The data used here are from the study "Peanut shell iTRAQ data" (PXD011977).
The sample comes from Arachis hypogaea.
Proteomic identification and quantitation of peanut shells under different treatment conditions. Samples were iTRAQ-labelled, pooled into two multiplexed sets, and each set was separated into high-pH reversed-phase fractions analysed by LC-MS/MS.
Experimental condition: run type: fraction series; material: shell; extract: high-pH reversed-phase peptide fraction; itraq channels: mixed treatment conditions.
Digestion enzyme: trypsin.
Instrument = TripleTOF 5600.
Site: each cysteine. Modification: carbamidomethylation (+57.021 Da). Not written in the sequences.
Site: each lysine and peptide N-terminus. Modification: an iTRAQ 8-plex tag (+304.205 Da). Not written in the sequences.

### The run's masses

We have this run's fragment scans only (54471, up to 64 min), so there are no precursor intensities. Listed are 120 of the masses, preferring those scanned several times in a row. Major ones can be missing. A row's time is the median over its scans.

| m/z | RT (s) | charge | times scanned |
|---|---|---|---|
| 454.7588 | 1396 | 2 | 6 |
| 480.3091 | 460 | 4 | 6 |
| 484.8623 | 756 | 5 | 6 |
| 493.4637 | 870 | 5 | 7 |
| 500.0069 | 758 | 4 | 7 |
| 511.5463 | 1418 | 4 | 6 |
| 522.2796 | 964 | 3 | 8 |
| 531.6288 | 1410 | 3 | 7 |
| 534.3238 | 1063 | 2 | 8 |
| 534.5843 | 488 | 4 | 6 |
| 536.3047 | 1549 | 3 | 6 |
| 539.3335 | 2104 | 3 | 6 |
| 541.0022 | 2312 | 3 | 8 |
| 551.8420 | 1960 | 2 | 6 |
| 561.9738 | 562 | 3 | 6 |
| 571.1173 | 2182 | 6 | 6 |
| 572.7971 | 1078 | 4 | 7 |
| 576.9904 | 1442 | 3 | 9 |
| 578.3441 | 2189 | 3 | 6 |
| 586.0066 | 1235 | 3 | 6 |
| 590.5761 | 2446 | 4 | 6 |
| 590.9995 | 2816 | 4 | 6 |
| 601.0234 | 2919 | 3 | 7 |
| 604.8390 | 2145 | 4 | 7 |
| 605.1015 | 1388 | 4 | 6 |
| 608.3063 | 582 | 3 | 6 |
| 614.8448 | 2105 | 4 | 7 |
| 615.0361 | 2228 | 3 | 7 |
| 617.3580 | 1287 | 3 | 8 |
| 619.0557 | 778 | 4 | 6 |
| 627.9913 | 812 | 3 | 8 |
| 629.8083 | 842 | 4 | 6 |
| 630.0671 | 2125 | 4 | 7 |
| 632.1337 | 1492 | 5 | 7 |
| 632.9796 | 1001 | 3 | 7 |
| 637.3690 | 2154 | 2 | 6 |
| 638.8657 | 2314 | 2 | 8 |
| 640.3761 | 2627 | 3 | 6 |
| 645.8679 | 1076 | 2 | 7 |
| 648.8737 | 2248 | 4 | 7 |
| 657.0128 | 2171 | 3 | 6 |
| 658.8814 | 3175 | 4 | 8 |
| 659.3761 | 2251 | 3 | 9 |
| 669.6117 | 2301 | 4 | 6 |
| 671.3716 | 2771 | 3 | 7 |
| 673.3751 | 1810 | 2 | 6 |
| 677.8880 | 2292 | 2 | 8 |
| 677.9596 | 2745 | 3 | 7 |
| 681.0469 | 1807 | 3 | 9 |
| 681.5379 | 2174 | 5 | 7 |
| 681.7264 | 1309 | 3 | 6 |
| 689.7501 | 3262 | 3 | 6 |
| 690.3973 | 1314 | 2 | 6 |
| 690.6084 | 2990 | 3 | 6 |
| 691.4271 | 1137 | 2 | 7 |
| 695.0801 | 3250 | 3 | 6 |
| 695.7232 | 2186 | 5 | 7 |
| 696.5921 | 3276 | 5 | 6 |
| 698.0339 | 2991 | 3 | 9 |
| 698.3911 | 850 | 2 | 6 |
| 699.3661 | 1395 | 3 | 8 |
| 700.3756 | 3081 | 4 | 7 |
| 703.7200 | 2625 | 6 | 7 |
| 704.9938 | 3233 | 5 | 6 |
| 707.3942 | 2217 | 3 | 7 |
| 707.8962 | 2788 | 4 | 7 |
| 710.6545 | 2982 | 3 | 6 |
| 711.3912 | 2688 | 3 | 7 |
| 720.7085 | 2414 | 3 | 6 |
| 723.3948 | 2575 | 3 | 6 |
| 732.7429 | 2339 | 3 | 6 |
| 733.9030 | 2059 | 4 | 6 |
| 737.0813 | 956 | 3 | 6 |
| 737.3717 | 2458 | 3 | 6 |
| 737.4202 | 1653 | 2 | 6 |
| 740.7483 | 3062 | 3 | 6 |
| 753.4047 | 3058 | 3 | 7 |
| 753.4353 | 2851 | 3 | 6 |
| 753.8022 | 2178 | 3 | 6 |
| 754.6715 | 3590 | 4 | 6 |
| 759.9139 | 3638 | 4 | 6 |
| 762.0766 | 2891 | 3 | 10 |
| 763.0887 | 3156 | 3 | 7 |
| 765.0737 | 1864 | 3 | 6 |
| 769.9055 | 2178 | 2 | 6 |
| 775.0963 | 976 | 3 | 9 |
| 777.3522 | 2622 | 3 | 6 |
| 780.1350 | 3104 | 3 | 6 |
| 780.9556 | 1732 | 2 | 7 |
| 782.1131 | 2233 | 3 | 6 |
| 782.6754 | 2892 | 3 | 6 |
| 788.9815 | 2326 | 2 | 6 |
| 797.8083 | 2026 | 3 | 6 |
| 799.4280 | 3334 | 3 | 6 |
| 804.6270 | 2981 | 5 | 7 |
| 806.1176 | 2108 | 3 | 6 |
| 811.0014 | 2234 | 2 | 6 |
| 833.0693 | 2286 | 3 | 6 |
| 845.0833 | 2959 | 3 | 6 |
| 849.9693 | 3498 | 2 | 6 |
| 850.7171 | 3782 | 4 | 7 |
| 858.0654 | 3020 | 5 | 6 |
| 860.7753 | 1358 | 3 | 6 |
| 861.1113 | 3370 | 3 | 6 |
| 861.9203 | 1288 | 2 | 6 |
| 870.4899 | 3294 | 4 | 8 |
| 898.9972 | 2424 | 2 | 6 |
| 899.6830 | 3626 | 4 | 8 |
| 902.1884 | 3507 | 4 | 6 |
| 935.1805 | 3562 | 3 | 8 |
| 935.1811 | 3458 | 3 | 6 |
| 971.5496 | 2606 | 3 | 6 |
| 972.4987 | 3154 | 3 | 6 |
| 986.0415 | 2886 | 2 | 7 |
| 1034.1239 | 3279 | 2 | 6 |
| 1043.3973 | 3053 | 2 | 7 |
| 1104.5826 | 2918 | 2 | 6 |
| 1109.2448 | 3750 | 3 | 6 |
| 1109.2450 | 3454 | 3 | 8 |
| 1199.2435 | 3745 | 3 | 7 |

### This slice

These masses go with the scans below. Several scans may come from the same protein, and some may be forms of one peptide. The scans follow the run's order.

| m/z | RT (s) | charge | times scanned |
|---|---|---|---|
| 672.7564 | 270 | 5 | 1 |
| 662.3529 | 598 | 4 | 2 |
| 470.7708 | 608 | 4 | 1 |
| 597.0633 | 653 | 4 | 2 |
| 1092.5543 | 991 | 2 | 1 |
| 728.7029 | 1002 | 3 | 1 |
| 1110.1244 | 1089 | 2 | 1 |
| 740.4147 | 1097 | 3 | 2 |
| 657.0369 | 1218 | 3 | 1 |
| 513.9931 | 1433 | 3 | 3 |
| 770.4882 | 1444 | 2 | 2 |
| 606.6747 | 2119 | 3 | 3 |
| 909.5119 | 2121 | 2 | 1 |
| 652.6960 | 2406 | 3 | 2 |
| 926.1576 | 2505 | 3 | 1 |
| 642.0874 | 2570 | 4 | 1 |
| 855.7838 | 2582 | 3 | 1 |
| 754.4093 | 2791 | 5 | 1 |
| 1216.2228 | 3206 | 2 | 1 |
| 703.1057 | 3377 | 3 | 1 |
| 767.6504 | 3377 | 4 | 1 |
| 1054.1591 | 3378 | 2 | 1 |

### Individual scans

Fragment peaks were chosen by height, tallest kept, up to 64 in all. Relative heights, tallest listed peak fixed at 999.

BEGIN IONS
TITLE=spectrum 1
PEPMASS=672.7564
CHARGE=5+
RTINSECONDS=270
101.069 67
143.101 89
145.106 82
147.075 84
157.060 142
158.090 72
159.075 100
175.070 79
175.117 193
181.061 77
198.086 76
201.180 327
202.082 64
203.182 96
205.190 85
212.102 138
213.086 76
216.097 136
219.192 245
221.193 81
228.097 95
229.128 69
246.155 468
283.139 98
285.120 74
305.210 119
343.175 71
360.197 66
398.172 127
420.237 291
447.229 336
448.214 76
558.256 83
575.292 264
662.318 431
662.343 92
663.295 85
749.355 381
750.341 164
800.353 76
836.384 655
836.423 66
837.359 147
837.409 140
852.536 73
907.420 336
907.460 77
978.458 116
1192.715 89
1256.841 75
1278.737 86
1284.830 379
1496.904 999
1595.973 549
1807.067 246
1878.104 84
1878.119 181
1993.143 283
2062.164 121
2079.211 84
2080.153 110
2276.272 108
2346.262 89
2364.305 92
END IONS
Peak labels:
m/z 1496.904: b5
m/z 836.384: y8
m/z 1595.973: b6
m/z 246.155: y2
m/z 662.318: y6
m/z 749.355: y7
m/z 1284.830: b3
m/z 907.420: y9
m/z 447.229: y4
m/z 420.237: b1
m/z 1993.143: b10
m/z 575.292: y5
m/z 1807.067: b8
m/z 175.117: y1
m/z 1878.119: b9
m/z 157.060: SS-H2O internal
m/z 212.102: PN internal
m/z 216.097: SQ internal
m/z 2062.164: b11-H2O
m/z 305.210: tag ion
m/z 978.458: y10
m/z 2080.153: b11
m/z 159.075: SA internal
m/z 283.139: PNA internal
m/z 2364.305: b14-H2O
m/z 147.075: SS-CO internal
m/z 558.256: y5-NH3
m/z 175.070: SS internal
m/z 198.086: SQ-H2O internal
m/z 213.086: PD internal
m/z 1256.841: a3
m/z 852.536: b2
m/z 158.090: y1-NH3
m/z 343.175: y3-NH3
m/z 229.128: y2-NH3
m/z 101.069: immonium Q
m/z 360.197: y3
m/z 202.082: SN internal
Hits:
#1 DKKPDVPNAN[Deamidated]SQSSAASSSQSNAR (prob. 65%)
#2 DKKPDVPN[Deamidated]ANSQSSAASSSQSNAR (prob. 15%)
#3 DKKPDVPNANSQSSAASSSQSNAR isolated at M+1 (prob. 10%)
#4 DKKPDVPNANSQ[Deamidated]SSAASSSQSNAR (prob. 5%)
From: Ubiquitin fusion degradation protein (Ahy_B03g062462, A0A444ZU76)

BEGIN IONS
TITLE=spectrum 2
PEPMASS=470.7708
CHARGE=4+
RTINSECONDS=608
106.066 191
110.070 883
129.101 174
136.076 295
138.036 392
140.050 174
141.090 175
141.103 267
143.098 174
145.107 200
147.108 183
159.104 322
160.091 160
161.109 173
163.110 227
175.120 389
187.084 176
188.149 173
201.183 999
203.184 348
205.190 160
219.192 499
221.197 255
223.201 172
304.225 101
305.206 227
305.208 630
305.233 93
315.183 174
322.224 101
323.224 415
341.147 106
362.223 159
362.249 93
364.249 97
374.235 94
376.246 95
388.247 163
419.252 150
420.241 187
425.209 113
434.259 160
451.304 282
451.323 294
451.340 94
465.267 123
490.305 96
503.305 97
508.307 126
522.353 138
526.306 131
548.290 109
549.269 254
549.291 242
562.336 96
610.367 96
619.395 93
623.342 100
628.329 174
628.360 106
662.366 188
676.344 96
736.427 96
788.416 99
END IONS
Peak labels: none
Hits: unidentified

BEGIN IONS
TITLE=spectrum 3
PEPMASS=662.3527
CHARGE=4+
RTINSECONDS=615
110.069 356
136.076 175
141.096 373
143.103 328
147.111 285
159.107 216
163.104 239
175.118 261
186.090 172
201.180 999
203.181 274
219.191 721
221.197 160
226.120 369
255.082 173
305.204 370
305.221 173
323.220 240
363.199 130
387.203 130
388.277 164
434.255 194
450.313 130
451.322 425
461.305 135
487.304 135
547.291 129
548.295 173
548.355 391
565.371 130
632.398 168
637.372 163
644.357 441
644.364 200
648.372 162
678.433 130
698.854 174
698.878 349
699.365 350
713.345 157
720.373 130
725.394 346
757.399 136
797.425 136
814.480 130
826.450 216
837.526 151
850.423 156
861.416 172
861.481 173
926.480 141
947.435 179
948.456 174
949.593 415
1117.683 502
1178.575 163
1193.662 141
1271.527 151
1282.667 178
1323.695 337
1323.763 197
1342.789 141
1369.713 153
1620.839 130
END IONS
Peak labels:
m/z 451.322: y1
m/z 725.394: y3
m/z 826.450: y4
m/z 434.255: b1
m/z 565.371: y2
m/z 363.199: y3^2
m/z 1620.839: b8
Hits:
#1 EWNDKNPQVTTCNK (prob. 90%)
From: Transmembrane 9 superfamily member (Ahy_B09g095194, A0A444XD67)

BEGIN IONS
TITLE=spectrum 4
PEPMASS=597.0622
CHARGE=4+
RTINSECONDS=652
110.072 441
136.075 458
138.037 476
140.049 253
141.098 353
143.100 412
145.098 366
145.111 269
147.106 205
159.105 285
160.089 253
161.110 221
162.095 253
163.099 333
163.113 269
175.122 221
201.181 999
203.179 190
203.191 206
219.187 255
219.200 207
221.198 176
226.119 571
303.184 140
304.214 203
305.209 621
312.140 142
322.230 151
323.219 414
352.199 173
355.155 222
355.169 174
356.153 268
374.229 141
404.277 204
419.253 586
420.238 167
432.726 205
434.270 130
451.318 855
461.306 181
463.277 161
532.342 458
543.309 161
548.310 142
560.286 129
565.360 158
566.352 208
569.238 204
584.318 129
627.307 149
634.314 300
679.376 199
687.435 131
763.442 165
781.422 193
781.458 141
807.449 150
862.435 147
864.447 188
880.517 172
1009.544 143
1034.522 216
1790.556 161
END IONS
Peak labels:
m/z 451.318: y1
m/z 419.253: b1
m/z 532.342: b2
m/z 1034.522: b7-H2O
m/z 679.376: b3
m/z 781.422: y4
m/z 864.447: b5
m/z 880.517: y5
m/z 565.360: y2
m/z 807.449: b4
m/z 1009.544: y6
Hits:
#1 NLM[Oxidation]QGSTVPQEVDTNK (prob. 90%)
From: Transmembrane 9 superfamily member (Ahy_B09g095194, A0A444XD67)

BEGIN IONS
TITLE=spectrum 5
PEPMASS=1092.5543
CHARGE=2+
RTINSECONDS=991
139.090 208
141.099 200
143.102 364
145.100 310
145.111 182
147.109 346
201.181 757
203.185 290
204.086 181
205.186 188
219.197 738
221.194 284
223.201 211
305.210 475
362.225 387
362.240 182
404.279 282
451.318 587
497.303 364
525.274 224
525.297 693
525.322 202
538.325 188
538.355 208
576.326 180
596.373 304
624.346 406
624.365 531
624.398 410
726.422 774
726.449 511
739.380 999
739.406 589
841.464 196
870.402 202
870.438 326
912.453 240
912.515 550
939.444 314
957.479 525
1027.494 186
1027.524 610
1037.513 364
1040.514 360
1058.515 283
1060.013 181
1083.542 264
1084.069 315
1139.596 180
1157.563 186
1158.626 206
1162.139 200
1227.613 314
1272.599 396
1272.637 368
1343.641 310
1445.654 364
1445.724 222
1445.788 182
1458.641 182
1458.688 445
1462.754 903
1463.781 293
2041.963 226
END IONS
Peak labels:
m/z 739.380: b4
m/z 726.422: y4
m/z 525.297: b2
m/z 1027.524: y7
m/z 451.318: y1
m/z 624.365: b3
m/z 957.479: b6
m/z 1458.688: b11
m/z 1272.599: b9
m/z 497.303: a2
m/z 1040.514: b7-H2O
m/z 870.438: b5
m/z 1227.613: y9
m/z 939.444: b6-H2O
m/z 1343.641: b10
m/z 596.373: a3
m/z 1058.515: b7
m/z 1083.542: prec-H2O^2
m/z 1445.724: y11
m/z 538.355: y2
m/z 841.464: y5
m/z 1157.563: b8
m/z 362.240: b1
Hits:
#1 GYVDMSTVDADTSSK (prob. 99%)
From: Glyoxylate/succinic semialdehyde reductase (Ahy_A02g009788, A0A445EID0)

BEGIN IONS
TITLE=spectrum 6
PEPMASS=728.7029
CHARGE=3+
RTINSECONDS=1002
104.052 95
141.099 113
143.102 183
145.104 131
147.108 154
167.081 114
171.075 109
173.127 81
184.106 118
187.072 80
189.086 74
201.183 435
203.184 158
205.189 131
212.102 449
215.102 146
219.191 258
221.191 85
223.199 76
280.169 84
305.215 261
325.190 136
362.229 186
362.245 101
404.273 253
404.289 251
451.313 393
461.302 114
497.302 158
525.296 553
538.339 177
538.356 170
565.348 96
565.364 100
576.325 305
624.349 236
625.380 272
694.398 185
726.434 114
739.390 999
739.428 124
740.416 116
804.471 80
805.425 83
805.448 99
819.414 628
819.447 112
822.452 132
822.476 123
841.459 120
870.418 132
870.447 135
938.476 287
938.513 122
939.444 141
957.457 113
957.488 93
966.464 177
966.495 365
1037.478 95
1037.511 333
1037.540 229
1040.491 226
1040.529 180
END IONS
Same neutral mass as scan 5, at another charge and at about the same time. The peaks in common include scan 5's b2, b4, b5, b6, y1, y2, y4 and y5.
Peak labels:
m/z 739.390: b4
m/z 525.296: b2
m/z 451.313: y1
m/z 625.380: y3
m/z 1040.491: b7-H2O
m/z 362.229: b1
m/z 538.356: y2
m/z 497.302: a2
m/z 939.444: b6-H2O
m/z 870.447: b5
m/z 841.459: y5
m/z 726.434: y4
m/z 957.457: b6
m/z 104.052: immonium M
Hits:
#1 GYVDMSTVDADTSSK (prob. 99%)
From: Glyoxylate/succinic semialdehyde reductase (Ahy_A02g009788, A0A445EID0)

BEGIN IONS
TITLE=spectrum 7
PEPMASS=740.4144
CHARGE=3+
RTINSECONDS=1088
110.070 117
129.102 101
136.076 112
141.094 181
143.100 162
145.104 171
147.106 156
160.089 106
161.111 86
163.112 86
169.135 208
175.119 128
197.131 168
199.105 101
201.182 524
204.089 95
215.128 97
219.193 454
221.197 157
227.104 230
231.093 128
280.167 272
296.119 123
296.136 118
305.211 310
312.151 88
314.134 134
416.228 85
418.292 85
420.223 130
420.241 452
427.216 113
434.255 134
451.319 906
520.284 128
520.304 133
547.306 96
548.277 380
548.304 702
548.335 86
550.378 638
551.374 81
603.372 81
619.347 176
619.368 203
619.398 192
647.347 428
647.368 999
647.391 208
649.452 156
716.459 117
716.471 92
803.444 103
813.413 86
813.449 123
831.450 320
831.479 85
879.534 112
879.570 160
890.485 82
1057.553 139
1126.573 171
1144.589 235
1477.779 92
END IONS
Peak labels:
m/z 647.368: b3
m/z 451.319: y1
m/z 548.304: b2
m/z 550.378: y2
m/z 420.241: b1
m/z 831.450: b5
m/z 305.211: tag ion
m/z 1144.589: b8
m/z 227.104: PE internal
m/z 619.368: a3
m/z 1126.573: b8-H2O
m/z 649.452: y3
m/z 1057.553: b7
m/z 314.134: SPE internal
m/z 520.304: a2
m/z 813.449: b5-H2O
m/z 879.534: y5
Hits:
#1 DQVPSPESPVTEVVK (prob. 99%)
From: Elongation factor Ts, mitochondrial (EFTS, A0A444YZQ9)

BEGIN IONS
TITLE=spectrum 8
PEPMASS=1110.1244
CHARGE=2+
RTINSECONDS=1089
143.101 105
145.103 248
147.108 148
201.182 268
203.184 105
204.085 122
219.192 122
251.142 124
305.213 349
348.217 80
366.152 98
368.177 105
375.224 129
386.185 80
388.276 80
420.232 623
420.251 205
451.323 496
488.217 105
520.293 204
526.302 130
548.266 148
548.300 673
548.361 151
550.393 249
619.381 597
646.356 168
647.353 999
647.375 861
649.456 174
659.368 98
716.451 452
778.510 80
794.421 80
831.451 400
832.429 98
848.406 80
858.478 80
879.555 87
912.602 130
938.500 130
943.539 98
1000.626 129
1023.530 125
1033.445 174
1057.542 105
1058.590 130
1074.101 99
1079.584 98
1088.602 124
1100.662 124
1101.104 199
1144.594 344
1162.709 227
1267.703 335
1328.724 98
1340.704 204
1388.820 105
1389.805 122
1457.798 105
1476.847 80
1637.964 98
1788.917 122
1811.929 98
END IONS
Same neutral mass as scan 7, in a different charge state and at about the same time. Shared peaks include that scan's b1, b2, b3, b5, b7, b8, y1 and y3.
Peak labels:
m/z 647.375: b3
m/z 548.300: b2
m/z 420.232: b1
m/z 619.381: a3
m/z 451.323: y1
m/z 831.451: b5
m/z 305.213: tag ion
m/z 1144.594: b8
m/z 550.393: y2
m/z 1162.709: y8
m/z 520.293: a2
m/z 1340.704: b10
m/z 1101.104: prec-H2O^2
m/z 649.456: y3
m/z 1057.542: b7
m/z 1388.820: y10
m/z 1457.798: y11-H2O
m/z 879.555: y5
m/z 778.510: y4
Hits:
#1 DQVPSPESPVTEVVK (prob. 99%)
From: Elongation factor Ts, mitochondrial (EFTS, A0A444YZQ9)

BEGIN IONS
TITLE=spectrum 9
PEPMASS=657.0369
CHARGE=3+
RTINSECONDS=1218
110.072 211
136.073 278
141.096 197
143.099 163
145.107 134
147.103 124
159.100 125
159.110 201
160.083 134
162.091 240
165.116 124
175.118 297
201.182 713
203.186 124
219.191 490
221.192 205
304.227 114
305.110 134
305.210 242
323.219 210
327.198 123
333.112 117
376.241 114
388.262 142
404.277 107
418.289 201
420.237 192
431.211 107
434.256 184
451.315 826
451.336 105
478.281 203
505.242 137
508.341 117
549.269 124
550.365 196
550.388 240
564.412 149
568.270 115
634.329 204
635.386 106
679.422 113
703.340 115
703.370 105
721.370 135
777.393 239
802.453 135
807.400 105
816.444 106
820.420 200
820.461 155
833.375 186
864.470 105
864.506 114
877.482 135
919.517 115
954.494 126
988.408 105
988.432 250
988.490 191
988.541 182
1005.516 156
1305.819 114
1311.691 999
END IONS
Peak labels:
m/z 451.315: y1
m/z 305.210: tag ion
m/z 550.388: y2
m/z 634.329: b3
m/z 820.420: b5
m/z 420.237: b1
m/z 988.541: b7-H2O
m/z 721.370: b4
m/z 703.340: b4-H2O
m/z 919.517: b6
m/z 864.506: y5
m/z 679.422: y3
Hits:
#1 DVN[Deamidated]SVVSVGQEVK (prob. 98%)
From: Elongation factor Ts, mitochondrial (EFTS, A0A444YZQ9)

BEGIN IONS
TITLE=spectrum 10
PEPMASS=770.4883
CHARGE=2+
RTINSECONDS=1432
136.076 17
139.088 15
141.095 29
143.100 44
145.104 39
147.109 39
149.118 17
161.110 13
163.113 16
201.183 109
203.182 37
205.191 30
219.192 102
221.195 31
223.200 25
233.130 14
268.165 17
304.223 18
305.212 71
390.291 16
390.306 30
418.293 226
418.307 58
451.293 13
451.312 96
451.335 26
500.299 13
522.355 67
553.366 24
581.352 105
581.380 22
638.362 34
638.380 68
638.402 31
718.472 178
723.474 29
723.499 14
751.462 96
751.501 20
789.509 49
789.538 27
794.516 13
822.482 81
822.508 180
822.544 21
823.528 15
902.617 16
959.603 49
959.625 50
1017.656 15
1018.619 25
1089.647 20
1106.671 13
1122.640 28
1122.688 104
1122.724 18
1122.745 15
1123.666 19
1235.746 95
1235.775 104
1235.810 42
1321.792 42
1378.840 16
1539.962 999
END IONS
Peak labels:
m/z 1539.962: prec
m/z 418.293: b1
m/z 822.508: b5
m/z 718.472: y4
m/z 581.352: b2
m/z 1122.688: y8
m/z 451.312: y1
m/z 751.462: b4
m/z 305.212: tag ion
m/z 638.380: b3
m/z 522.355: y2
m/z 959.625: y7
m/z 789.509: y5
m/z 390.306: a1
m/z 1018.619: b7
m/z 553.366: a2
m/z 1089.647: b8
m/z 268.165: APV internal
m/z 136.076: immonium Y
Hits:
#1 LYGLAPVAK (prob. 99%)
From: caffeate O-methyltransferase (Ahy_B10g103926, A0A444X4D8)

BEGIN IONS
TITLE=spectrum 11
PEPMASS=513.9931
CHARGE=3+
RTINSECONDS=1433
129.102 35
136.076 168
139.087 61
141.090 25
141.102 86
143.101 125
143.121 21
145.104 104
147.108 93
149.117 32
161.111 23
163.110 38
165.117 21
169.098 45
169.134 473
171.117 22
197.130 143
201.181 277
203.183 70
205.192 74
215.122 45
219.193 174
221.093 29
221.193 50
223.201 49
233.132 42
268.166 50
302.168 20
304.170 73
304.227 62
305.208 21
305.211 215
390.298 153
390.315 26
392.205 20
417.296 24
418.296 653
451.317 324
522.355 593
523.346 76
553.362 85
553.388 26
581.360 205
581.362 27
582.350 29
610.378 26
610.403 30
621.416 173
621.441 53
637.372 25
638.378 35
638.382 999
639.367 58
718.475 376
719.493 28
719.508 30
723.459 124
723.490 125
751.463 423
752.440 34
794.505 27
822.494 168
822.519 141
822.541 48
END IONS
Same neutral mass as scan 10, in a different charge state and at about the same time. Recurring here: scan 10's b1, b2, b3, b4, b5, y1, y2 and y4.
Peak labels:
m/z 638.382: b3
m/z 418.296: b1
m/z 522.355: y2
m/z 169.134: PV-CO internal
m/z 751.463: b4
m/z 718.475: y4
m/z 451.317: y1
m/z 305.211: tag ion
m/z 581.360: b2
m/z 621.416: y3
m/z 822.494: b5
m/z 136.076: immonium Y
m/z 390.298: a1
m/z 197.130: PV internal
m/z 141.102: AP-CO internal
m/z 553.362: a2
m/z 268.166: APV internal
m/z 169.098: AP internal
m/z 221.093: YG internal
m/z 794.505: a5
Hits:
#1 LYGLAPVAK (prob. 99%)
From: caffeate O-methyltransferase (Ahy_B10g103926, A0A444X4D8)

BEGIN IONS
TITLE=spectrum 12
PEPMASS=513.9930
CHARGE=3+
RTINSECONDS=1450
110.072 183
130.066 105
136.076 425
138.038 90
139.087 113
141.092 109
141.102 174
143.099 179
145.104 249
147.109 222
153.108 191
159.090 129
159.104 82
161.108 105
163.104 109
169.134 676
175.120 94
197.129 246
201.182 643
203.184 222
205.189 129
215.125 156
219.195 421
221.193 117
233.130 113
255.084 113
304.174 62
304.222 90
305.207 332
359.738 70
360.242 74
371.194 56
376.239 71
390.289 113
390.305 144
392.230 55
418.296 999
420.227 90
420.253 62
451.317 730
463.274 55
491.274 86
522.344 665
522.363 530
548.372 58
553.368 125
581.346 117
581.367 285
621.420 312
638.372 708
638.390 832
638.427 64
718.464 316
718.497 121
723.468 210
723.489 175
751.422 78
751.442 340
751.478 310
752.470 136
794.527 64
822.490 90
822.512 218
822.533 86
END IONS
The same precursor as scan 11 and at about the same time. Recurring here: that scan's b2, b3, b4, b5, y1, y2, y3 and y4.
Peak labels:
m/z 418.296: b1
m/z 638.390: b3
m/z 451.317: y1
m/z 522.363: y2
m/z 136.076: immonium Y
m/z 718.464: y4
m/z 621.420: y3
m/z 751.478: b4
m/z 581.367: b2
m/z 822.512: b5
m/z 390.305: a1
m/z 553.368: a2
m/z 359.738: y4^2
Hits:
#1 LYGLAPVAK (prob. 99%)
From: caffeate O-methyltransferase (Ahy_B10g103926, A0A444X4D8)

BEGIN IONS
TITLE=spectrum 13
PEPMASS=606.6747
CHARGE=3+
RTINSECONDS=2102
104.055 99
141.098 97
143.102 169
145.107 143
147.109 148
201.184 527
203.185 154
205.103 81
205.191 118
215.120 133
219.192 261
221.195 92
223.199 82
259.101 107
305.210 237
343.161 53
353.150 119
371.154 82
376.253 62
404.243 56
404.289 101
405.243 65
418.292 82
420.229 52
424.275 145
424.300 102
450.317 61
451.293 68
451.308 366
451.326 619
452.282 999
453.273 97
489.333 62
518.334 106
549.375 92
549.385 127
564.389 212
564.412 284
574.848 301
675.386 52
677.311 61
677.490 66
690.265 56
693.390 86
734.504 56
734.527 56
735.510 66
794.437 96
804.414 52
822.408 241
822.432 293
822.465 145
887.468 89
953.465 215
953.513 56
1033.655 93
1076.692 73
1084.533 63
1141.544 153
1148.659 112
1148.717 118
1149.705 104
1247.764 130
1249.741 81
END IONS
Peak labels:
m/z 452.282: b1
m/z 451.326: y1
m/z 822.432: b5
m/z 564.412: y2
m/z 953.465: b6
m/z 1141.544: b8
m/z 104.055: immonium M
m/z 794.437: a5
m/z 693.390: b4
m/z 677.490: y3
m/z 734.504: y4
m/z 675.386: b4-H2O
m/z 804.414: b5-H2O
Hits:
#1 FPGSEMMGIIK (prob. 99%)
From: Metalloenzyme domain-containing protein (Ahy_A04g017392, A0A445DAV0)

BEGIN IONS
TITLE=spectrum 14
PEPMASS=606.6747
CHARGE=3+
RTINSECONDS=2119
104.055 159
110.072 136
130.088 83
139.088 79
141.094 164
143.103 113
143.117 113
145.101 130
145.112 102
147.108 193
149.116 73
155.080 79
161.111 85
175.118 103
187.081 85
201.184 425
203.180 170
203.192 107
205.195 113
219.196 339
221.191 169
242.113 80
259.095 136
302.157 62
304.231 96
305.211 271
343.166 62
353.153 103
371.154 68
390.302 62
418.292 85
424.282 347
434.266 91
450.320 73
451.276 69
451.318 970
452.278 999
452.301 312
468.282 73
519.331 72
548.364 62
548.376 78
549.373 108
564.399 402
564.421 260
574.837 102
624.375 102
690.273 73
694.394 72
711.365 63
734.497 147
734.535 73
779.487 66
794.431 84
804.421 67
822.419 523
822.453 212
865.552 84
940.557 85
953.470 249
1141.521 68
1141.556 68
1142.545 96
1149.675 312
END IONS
The same precursor as scan 13 and at about the same time. Recurring here: scan 13's b1, b5, b6, b8, y1, y2 and y4.
Peak labels:
m/z 452.278: b1
m/z 451.318: y1
m/z 822.419: b5
m/z 564.399: y2
m/z 424.282: a1
m/z 305.211: tag ion
m/z 953.470: b6
m/z 104.055: immonium M
m/z 734.497: y4
m/z 794.431: a5
m/z 865.552: y5
m/z 242.113: PGS internal
m/z 371.154: PGSE internal
m/z 1141.521: b8
m/z 804.421: b5-H2O
Hits:
#1 FPGSEMMGIIK (prob. 99%)
From: Metalloenzyme domain-containing protein (Ahy_A04g017392, A0A445DAV0)

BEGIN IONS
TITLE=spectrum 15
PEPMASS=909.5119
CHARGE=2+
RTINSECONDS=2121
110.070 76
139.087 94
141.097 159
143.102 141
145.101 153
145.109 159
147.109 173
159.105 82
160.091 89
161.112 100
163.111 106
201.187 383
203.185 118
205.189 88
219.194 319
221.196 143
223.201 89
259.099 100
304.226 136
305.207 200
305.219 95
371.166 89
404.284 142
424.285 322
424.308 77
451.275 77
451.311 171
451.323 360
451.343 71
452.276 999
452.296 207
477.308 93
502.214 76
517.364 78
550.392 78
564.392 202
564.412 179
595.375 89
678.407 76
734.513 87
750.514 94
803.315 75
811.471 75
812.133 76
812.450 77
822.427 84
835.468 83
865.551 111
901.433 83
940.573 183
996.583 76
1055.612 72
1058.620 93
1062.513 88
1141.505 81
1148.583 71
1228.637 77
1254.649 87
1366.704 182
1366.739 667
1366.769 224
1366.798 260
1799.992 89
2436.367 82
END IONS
The same neutral mass as scan 13, in a different charge state and at about the same time. Shared peaks include that scan's b1, b5, y1, y2 and y4.
Peak labels:
m/z 452.276: b1
m/z 1366.739: y10
m/z 451.323: y1
m/z 424.285: a1
m/z 564.412: y2
m/z 865.551: y5
m/z 734.513: y4
m/z 822.427: b5
m/z 996.583: y6
Hits:
#1 FPGSEMMGIIK (prob. 99%)
From: Metalloenzyme domain-containing protein (Ahy_A04g017392, A0A445DAV0)

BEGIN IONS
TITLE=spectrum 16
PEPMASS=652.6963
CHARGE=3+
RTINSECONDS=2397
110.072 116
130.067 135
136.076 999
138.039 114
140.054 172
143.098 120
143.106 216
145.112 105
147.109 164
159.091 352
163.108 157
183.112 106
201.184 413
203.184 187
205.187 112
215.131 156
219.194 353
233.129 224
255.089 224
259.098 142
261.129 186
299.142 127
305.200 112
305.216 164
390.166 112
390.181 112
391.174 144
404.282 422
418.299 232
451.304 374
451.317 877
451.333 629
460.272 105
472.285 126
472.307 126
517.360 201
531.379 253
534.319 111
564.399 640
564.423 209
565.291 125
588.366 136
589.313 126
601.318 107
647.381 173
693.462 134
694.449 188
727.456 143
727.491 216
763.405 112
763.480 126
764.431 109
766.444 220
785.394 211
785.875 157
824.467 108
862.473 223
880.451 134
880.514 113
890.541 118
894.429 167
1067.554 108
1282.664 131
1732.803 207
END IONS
Peak labels:
m/z 136.076: immonium Y
m/z 451.317: y1
m/z 564.399: y2
m/z 404.282: b1
m/z 159.091: immonium W
m/z 862.473: b5-H2O
m/z 517.360: b2
m/z 727.456: y3
m/z 890.541: y4
m/z 390.166: LM[Oxidation]E internal
Hits:
#1 VLM[Oxidation]ESWYYLK (prob. 99%)
From: caffeate O-methyltransferase (Ahy_B10g103926, A0A444X4D8)

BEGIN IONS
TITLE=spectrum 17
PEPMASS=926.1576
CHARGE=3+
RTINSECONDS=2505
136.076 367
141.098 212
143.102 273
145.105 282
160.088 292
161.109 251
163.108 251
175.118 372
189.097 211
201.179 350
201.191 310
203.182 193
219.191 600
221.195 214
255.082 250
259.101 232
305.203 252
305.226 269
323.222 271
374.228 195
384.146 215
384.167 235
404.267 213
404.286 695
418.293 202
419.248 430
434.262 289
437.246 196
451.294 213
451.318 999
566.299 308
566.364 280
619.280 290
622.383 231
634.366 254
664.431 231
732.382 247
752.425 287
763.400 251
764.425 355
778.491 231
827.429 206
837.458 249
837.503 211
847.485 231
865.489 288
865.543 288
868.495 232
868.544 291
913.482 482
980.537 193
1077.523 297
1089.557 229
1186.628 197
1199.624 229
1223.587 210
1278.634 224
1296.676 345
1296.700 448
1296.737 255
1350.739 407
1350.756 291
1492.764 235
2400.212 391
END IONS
Peak labels:
m/z 404.286: b1
m/z 1296.700: y12
m/z 175.118: y1
m/z 136.076: immonium Y
m/z 619.280: y5
m/z 732.382: y6
m/z 1199.624: y11
m/z 827.429: y7-H2O
Hits:
#1 VPPAIN[Deamidated]YQEYPPGVTLIPMESR (prob. 30%)
#2 VPPAINYQEYPPGVTLIPMESR isolated at M+1 (prob. 10%)
#3 something else (prob. 60%)
Either deamidation, or the instrument picked a heavier isotope.
From: Metallo-beta-lactamase domain-containing protein (Ahy_A09g042070, A0A445BER0), if the peptide is right

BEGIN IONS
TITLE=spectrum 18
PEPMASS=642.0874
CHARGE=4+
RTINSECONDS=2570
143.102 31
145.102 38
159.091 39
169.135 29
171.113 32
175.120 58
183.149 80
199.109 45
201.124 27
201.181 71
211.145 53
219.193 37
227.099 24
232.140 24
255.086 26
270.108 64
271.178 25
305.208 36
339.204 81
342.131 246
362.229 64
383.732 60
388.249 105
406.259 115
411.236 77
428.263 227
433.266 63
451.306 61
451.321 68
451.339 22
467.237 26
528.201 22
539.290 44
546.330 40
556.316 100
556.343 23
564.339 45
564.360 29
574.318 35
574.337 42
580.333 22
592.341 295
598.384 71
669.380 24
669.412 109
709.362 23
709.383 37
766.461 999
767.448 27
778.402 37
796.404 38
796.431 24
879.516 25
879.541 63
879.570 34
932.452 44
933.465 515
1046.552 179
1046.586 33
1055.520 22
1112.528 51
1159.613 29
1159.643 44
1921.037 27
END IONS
Peak labels:
m/z 669.412: y3
m/z 598.384: y2
m/z 451.321: y1
m/z 362.229: b1
m/z 433.266: b2
m/z 1112.528: b9
m/z 796.404: b5
m/z 709.383: b4
m/z 778.402: b5-H2O
m/z 305.208: tag ion
m/z 879.516: y5-H2O
m/z 1055.520: b8
m/z 580.333: b3
Hits:
#1 GAFESMGAGLAMSPGDIAFK (prob. 90%)
From: Metalloenzyme domain-containing protein (Ahy_A04g017392, A0A445DAV0)

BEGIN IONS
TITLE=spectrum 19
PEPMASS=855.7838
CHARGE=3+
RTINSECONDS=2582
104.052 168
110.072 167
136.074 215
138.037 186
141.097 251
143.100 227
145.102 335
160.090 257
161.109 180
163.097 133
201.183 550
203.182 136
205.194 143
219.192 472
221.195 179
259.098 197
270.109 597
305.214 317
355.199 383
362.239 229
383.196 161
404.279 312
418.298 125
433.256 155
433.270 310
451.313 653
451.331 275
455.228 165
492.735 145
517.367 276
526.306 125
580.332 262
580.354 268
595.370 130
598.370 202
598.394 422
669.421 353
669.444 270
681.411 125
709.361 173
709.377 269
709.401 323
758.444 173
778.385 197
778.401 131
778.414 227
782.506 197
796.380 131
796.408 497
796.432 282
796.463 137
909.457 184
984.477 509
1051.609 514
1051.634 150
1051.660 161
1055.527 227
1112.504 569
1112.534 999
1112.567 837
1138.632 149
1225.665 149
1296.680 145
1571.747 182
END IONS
The same neutral mass as scan 18, at another charge and at about the same time. Recurring here: scan 18's b3, b4, b5, b8, b9, y1, y2 and y3.
Peak labels:
m/z 1112.534: b9
m/z 451.313: y1
m/z 270.109: PGD internal
m/z 1051.609: y7
m/z 984.477: b7
m/z 796.408: b5
m/z 598.394: y2
m/z 669.421: y3
m/z 305.214: tag ion
m/z 433.270: b2
m/z 709.377: b4
m/z 580.332: b3
m/z 362.239: b1
m/z 1055.527: b8
m/z 782.506: y4
m/z 909.457: b6-H2O
m/z 104.052: immonium M
m/z 1138.632: y8
m/z 1296.680: b11
m/z 778.401: b5-H2O
m/z 526.306: y7^2
Hits:
#1 GAFESMGAGLAMSPGDIAFK (prob. 99%)
From: Metalloenzyme domain-containing protein (Ahy_A04g017392, A0A445DAV0)

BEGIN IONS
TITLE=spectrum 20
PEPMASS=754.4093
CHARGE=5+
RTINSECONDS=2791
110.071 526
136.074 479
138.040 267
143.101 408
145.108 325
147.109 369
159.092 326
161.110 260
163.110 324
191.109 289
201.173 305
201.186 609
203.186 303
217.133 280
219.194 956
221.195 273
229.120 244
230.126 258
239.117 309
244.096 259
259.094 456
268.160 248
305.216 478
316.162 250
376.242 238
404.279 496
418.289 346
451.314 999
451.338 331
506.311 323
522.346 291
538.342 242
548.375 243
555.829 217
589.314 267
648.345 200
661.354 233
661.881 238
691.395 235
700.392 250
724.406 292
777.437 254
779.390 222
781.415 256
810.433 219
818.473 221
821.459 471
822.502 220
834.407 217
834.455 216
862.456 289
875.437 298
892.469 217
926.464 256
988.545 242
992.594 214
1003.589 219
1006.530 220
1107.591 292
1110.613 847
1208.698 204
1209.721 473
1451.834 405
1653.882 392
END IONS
Peak labels:
m/z 1110.613: b4
m/z 110.071: immonium H
m/z 821.459: y7
m/z 1451.834: b7
m/z 1653.882: b9
m/z 506.311: y4
m/z 724.406: y6
m/z 1107.591: y10
m/z 862.456: b10-NH3^2
m/z 316.162: PFA internal
m/z 661.881: b6^2
m/z 892.469: y17-H2O^2
Hits:
#1 KEEDVIESDSLIGQGITHTATNPFALAFR (prob. 90%)
From: Elongation factor Ts, mitochondrial (EFTS, A0A444YZQ9)

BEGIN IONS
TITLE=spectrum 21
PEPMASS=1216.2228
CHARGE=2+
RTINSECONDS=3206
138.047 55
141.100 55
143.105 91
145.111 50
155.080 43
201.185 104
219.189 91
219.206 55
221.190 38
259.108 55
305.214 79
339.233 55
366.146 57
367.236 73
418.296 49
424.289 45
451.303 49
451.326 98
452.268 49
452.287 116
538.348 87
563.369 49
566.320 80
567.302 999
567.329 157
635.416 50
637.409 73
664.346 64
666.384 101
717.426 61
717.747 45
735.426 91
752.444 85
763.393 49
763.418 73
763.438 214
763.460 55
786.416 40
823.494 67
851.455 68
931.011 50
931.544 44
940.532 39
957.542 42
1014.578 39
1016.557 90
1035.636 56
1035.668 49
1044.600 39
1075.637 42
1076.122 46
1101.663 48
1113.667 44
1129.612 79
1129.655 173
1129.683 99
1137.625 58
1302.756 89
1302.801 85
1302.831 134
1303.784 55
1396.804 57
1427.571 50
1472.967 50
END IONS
Peak labels:
m/z 567.302: b2
m/z 763.438: b4
m/z 1129.655: b8
m/z 452.287: b1
m/z 451.326: y1
m/z 735.426: y4-NH3
m/z 1016.557: b7
m/z 538.348: y2
m/z 1302.801: y10
m/z 752.444: y4
m/z 305.214: tag ion
m/z 637.409: y3
m/z 367.236: PVGI internal
m/z 823.494: y5
m/z 1396.804: b11
m/z 1035.636: y7
m/z 1101.663: a8
m/z 424.289: a1
m/z 155.080: PG internal
Hits:
#1 FDPVPVGIPGIVIADVSK (prob. 99%)
From: Subtilisin-like protease (Ahy_A04g020354, A0A445DHJ8)

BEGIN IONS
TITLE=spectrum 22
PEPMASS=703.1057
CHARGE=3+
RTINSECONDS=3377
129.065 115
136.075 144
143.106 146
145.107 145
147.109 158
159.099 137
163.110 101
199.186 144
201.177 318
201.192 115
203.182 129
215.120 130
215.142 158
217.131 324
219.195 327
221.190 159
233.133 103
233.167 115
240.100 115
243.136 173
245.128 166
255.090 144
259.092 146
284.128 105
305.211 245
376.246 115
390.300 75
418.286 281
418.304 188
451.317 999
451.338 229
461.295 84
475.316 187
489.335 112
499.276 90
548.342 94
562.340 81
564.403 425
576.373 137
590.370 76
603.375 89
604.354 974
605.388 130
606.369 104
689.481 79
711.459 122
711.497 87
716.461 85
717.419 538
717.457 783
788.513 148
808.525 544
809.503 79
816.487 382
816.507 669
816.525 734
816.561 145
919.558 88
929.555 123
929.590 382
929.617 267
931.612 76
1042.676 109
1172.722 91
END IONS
Peak labels:
m/z 451.317: y1
m/z 604.354: b3
m/z 717.457: b4
m/z 816.507: b5
m/z 808.525: y4
m/z 564.403: y2
m/z 929.590: b6
m/z 217.131: PF-CO internal
m/z 305.211: tag ion
m/z 418.304: b1
m/z 475.316: b2
m/z 245.128: PF internal
m/z 788.513: a5
m/z 576.373: a3
m/z 711.459: y3
m/z 1042.676: b7
m/z 919.558: y5-NH3
m/z 390.300: a1
Hits:
#1 LGELVLLEQPFIK (prob. 99%)
From: Elongation factor Ts, mitochondrial (EFTS, A0A444YZQ9)

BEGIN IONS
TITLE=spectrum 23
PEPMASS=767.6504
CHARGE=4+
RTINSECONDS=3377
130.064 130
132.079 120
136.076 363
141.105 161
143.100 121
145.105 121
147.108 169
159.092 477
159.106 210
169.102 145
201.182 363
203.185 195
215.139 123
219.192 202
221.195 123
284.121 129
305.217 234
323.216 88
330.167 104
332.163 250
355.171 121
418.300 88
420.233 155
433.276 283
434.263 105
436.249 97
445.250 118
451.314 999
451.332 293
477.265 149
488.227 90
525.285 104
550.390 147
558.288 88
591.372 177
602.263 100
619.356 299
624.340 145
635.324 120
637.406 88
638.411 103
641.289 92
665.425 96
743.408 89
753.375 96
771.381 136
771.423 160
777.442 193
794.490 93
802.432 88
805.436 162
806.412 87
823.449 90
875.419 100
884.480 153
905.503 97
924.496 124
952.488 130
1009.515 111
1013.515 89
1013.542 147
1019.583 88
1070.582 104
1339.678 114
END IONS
Peak labels:
m/z 451.314: y1
m/z 159.092: immonium W
m/z 136.076: immonium Y
m/z 619.356: b2
m/z 433.276: b1
m/z 332.163: PAY internal
m/z 305.217: tag ion
m/z 777.442: a3
m/z 591.372: a2
m/z 805.436: b3
m/z 550.390: y2
m/z 952.488: b4
m/z 445.250: PAYI internal
m/z 1009.515: b5
m/z 330.167: TDL internal
m/z 1070.582: y6
m/z 905.503: y5-H2O
m/z 665.425: y3
Hits:
#1 QWWFGGGTDLTPAYIFEEDVK (prob. 90%)
From: coproporphyrinogen oxidase (Ahy_B07g088937, A0A444YFW7)

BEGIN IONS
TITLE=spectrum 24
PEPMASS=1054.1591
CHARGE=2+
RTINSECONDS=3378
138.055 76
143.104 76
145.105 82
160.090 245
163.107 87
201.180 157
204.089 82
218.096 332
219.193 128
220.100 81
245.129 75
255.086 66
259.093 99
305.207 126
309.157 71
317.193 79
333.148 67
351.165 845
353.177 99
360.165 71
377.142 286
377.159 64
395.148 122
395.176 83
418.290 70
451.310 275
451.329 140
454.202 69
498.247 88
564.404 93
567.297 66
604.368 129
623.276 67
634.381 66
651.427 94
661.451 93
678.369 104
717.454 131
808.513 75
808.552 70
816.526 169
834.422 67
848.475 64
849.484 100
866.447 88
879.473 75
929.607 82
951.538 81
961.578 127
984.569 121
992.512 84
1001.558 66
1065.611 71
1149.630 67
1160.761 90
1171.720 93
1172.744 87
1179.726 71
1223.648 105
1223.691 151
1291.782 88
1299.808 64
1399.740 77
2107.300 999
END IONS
The same neutral mass as scan 22, in a different charge state and at about the same time. Recurring here: scan 22's b3, b4, b5, b6, y1, y2 and y4.
Peak labels:
m/z 2107.300: prec
m/z 451.310: y1
m/z 816.526: b5
m/z 717.454: b4
m/z 604.368: b3
m/z 1171.720: b8
m/z 564.404: y2
m/z 1291.782: y8
m/z 929.607: b6
m/z 808.513: y4
m/z 1065.611: y6
m/z 418.290: b1
m/z 1299.808: b9
Hits:
#1 LGELVLLEQPFIK (prob. 99%)
From: Elongation factor Ts, mitochondrial (EFTS, A0A444YZQ9)

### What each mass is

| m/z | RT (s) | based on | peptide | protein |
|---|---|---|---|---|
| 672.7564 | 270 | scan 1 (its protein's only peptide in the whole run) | DKKPDVPNAN[Deamidated]SQSSAASSSQSNAR (modification uncertain) | Ubiquitin fusion degradation protein (A0A444ZU76) (rests on one peptide) |
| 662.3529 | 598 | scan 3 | EWNDKNPQVTTCNK | Transmembrane 9 superfamily member (A0A444XD67) |
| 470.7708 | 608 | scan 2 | unassigned | - |
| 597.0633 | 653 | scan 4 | NLM[Oxidation]QGSTVPQEVDTNK | Transmembrane 9 superfamily member (A0A444XD67) |
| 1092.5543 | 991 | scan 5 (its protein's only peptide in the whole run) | GYVDMSTVDADTSSK | Glyoxylate/succinic semialdehyde reductase (A0A445EID0) (rests on one peptide) |
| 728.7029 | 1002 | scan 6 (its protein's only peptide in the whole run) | GYVDMSTVDADTSSK | Glyoxylate/succinic semialdehyde reductase (A0A445EID0) (rests on one peptide) |
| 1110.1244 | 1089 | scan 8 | DQVPSPESPVTEVVK | EFTS |
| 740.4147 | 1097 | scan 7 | DQVPSPESPVTEVVK | EFTS |
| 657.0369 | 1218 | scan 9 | DVN[Deamidated]SVVSVGQEVK | EFTS |
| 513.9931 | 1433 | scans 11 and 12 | LYGLAPVAK | caffeate O-methyltransferase (A0A444X4D8) |
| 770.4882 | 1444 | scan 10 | LYGLAPVAK | caffeate O-methyltransferase (A0A444X4D8) |
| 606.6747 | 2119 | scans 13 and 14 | FPGSEMMGIIK | Metalloenzyme domain-containing protein (A0A445DAV0) |
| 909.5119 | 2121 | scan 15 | FPGSEMMGIIK | Metalloenzyme domain-containing protein (A0A445DAV0) |
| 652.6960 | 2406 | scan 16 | VLM[Oxidation]ESWYYLK | caffeate O-methyltransferase (A0A444X4D8) |
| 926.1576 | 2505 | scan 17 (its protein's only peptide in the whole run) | VPPAIN[Deamidated]YQEYPPGVTLIPMESR (only a guess) | Metallo-beta-lactamase domain-containing protein (A0A445BER0), if the peptide is right (rests on one peptide) |
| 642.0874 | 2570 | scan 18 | GAFESMGAGLAMSPGDIAFK | Metalloenzyme domain-containing protein (A0A445DAV0) |
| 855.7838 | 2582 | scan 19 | GAFESMGAGLAMSPGDIAFK | Metalloenzyme domain-containing protein (A0A445DAV0) |
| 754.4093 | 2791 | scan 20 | KEEDVIESDSLIGQGITHTATNPFALAFR | EFTS |
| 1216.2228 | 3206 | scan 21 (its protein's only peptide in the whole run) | FDPVPVGIPGIVIADVSK | Subtilisin-like protease (A0A445DHJ8) (rests on one peptide) |
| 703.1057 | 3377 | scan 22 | LGELVLLEQPFIK | EFTS |
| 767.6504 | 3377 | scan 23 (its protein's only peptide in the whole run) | QWWFGGGTDLTPAYIFEEDVK | coproporphyrinogen oxidase (A0A444YFW7) (rests on one peptide) |
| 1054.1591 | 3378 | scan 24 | LGELVLLEQPFIK | EFTS |

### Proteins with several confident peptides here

- Scans 3 and 4: 2 peptides of Transmembrane 9 superfamily member (Ahy_B09g095194, A0A444XD67). These scans cover residues 296-309 and 313-328 of its 724 residues.
- Scans 7, 8, 9, 20, 22 and 24: 4 peptides of Elongation factor Ts, mitochondrial (EFTS, A0A444YZQ9). These scans cover residues 184-196, 329-357, 697-711 and 1144-1156 of its 1201 residues.
- Scans 10, 11, 12 and 16: 2 peptides of caffeate O-methyltransferase (Ahy_B10g103926, A0A444X4D8). These scans cover residues 105-113 and 135-144 of its 365 residues.
- Scans 13, 14, 15, 18 and 19: 2 peptides of Metalloenzyme domain-containing protein (Ahy_A04g017392, A0A445DAV0). These scans cover residues 84-103 and 502-512 of its 522 residues.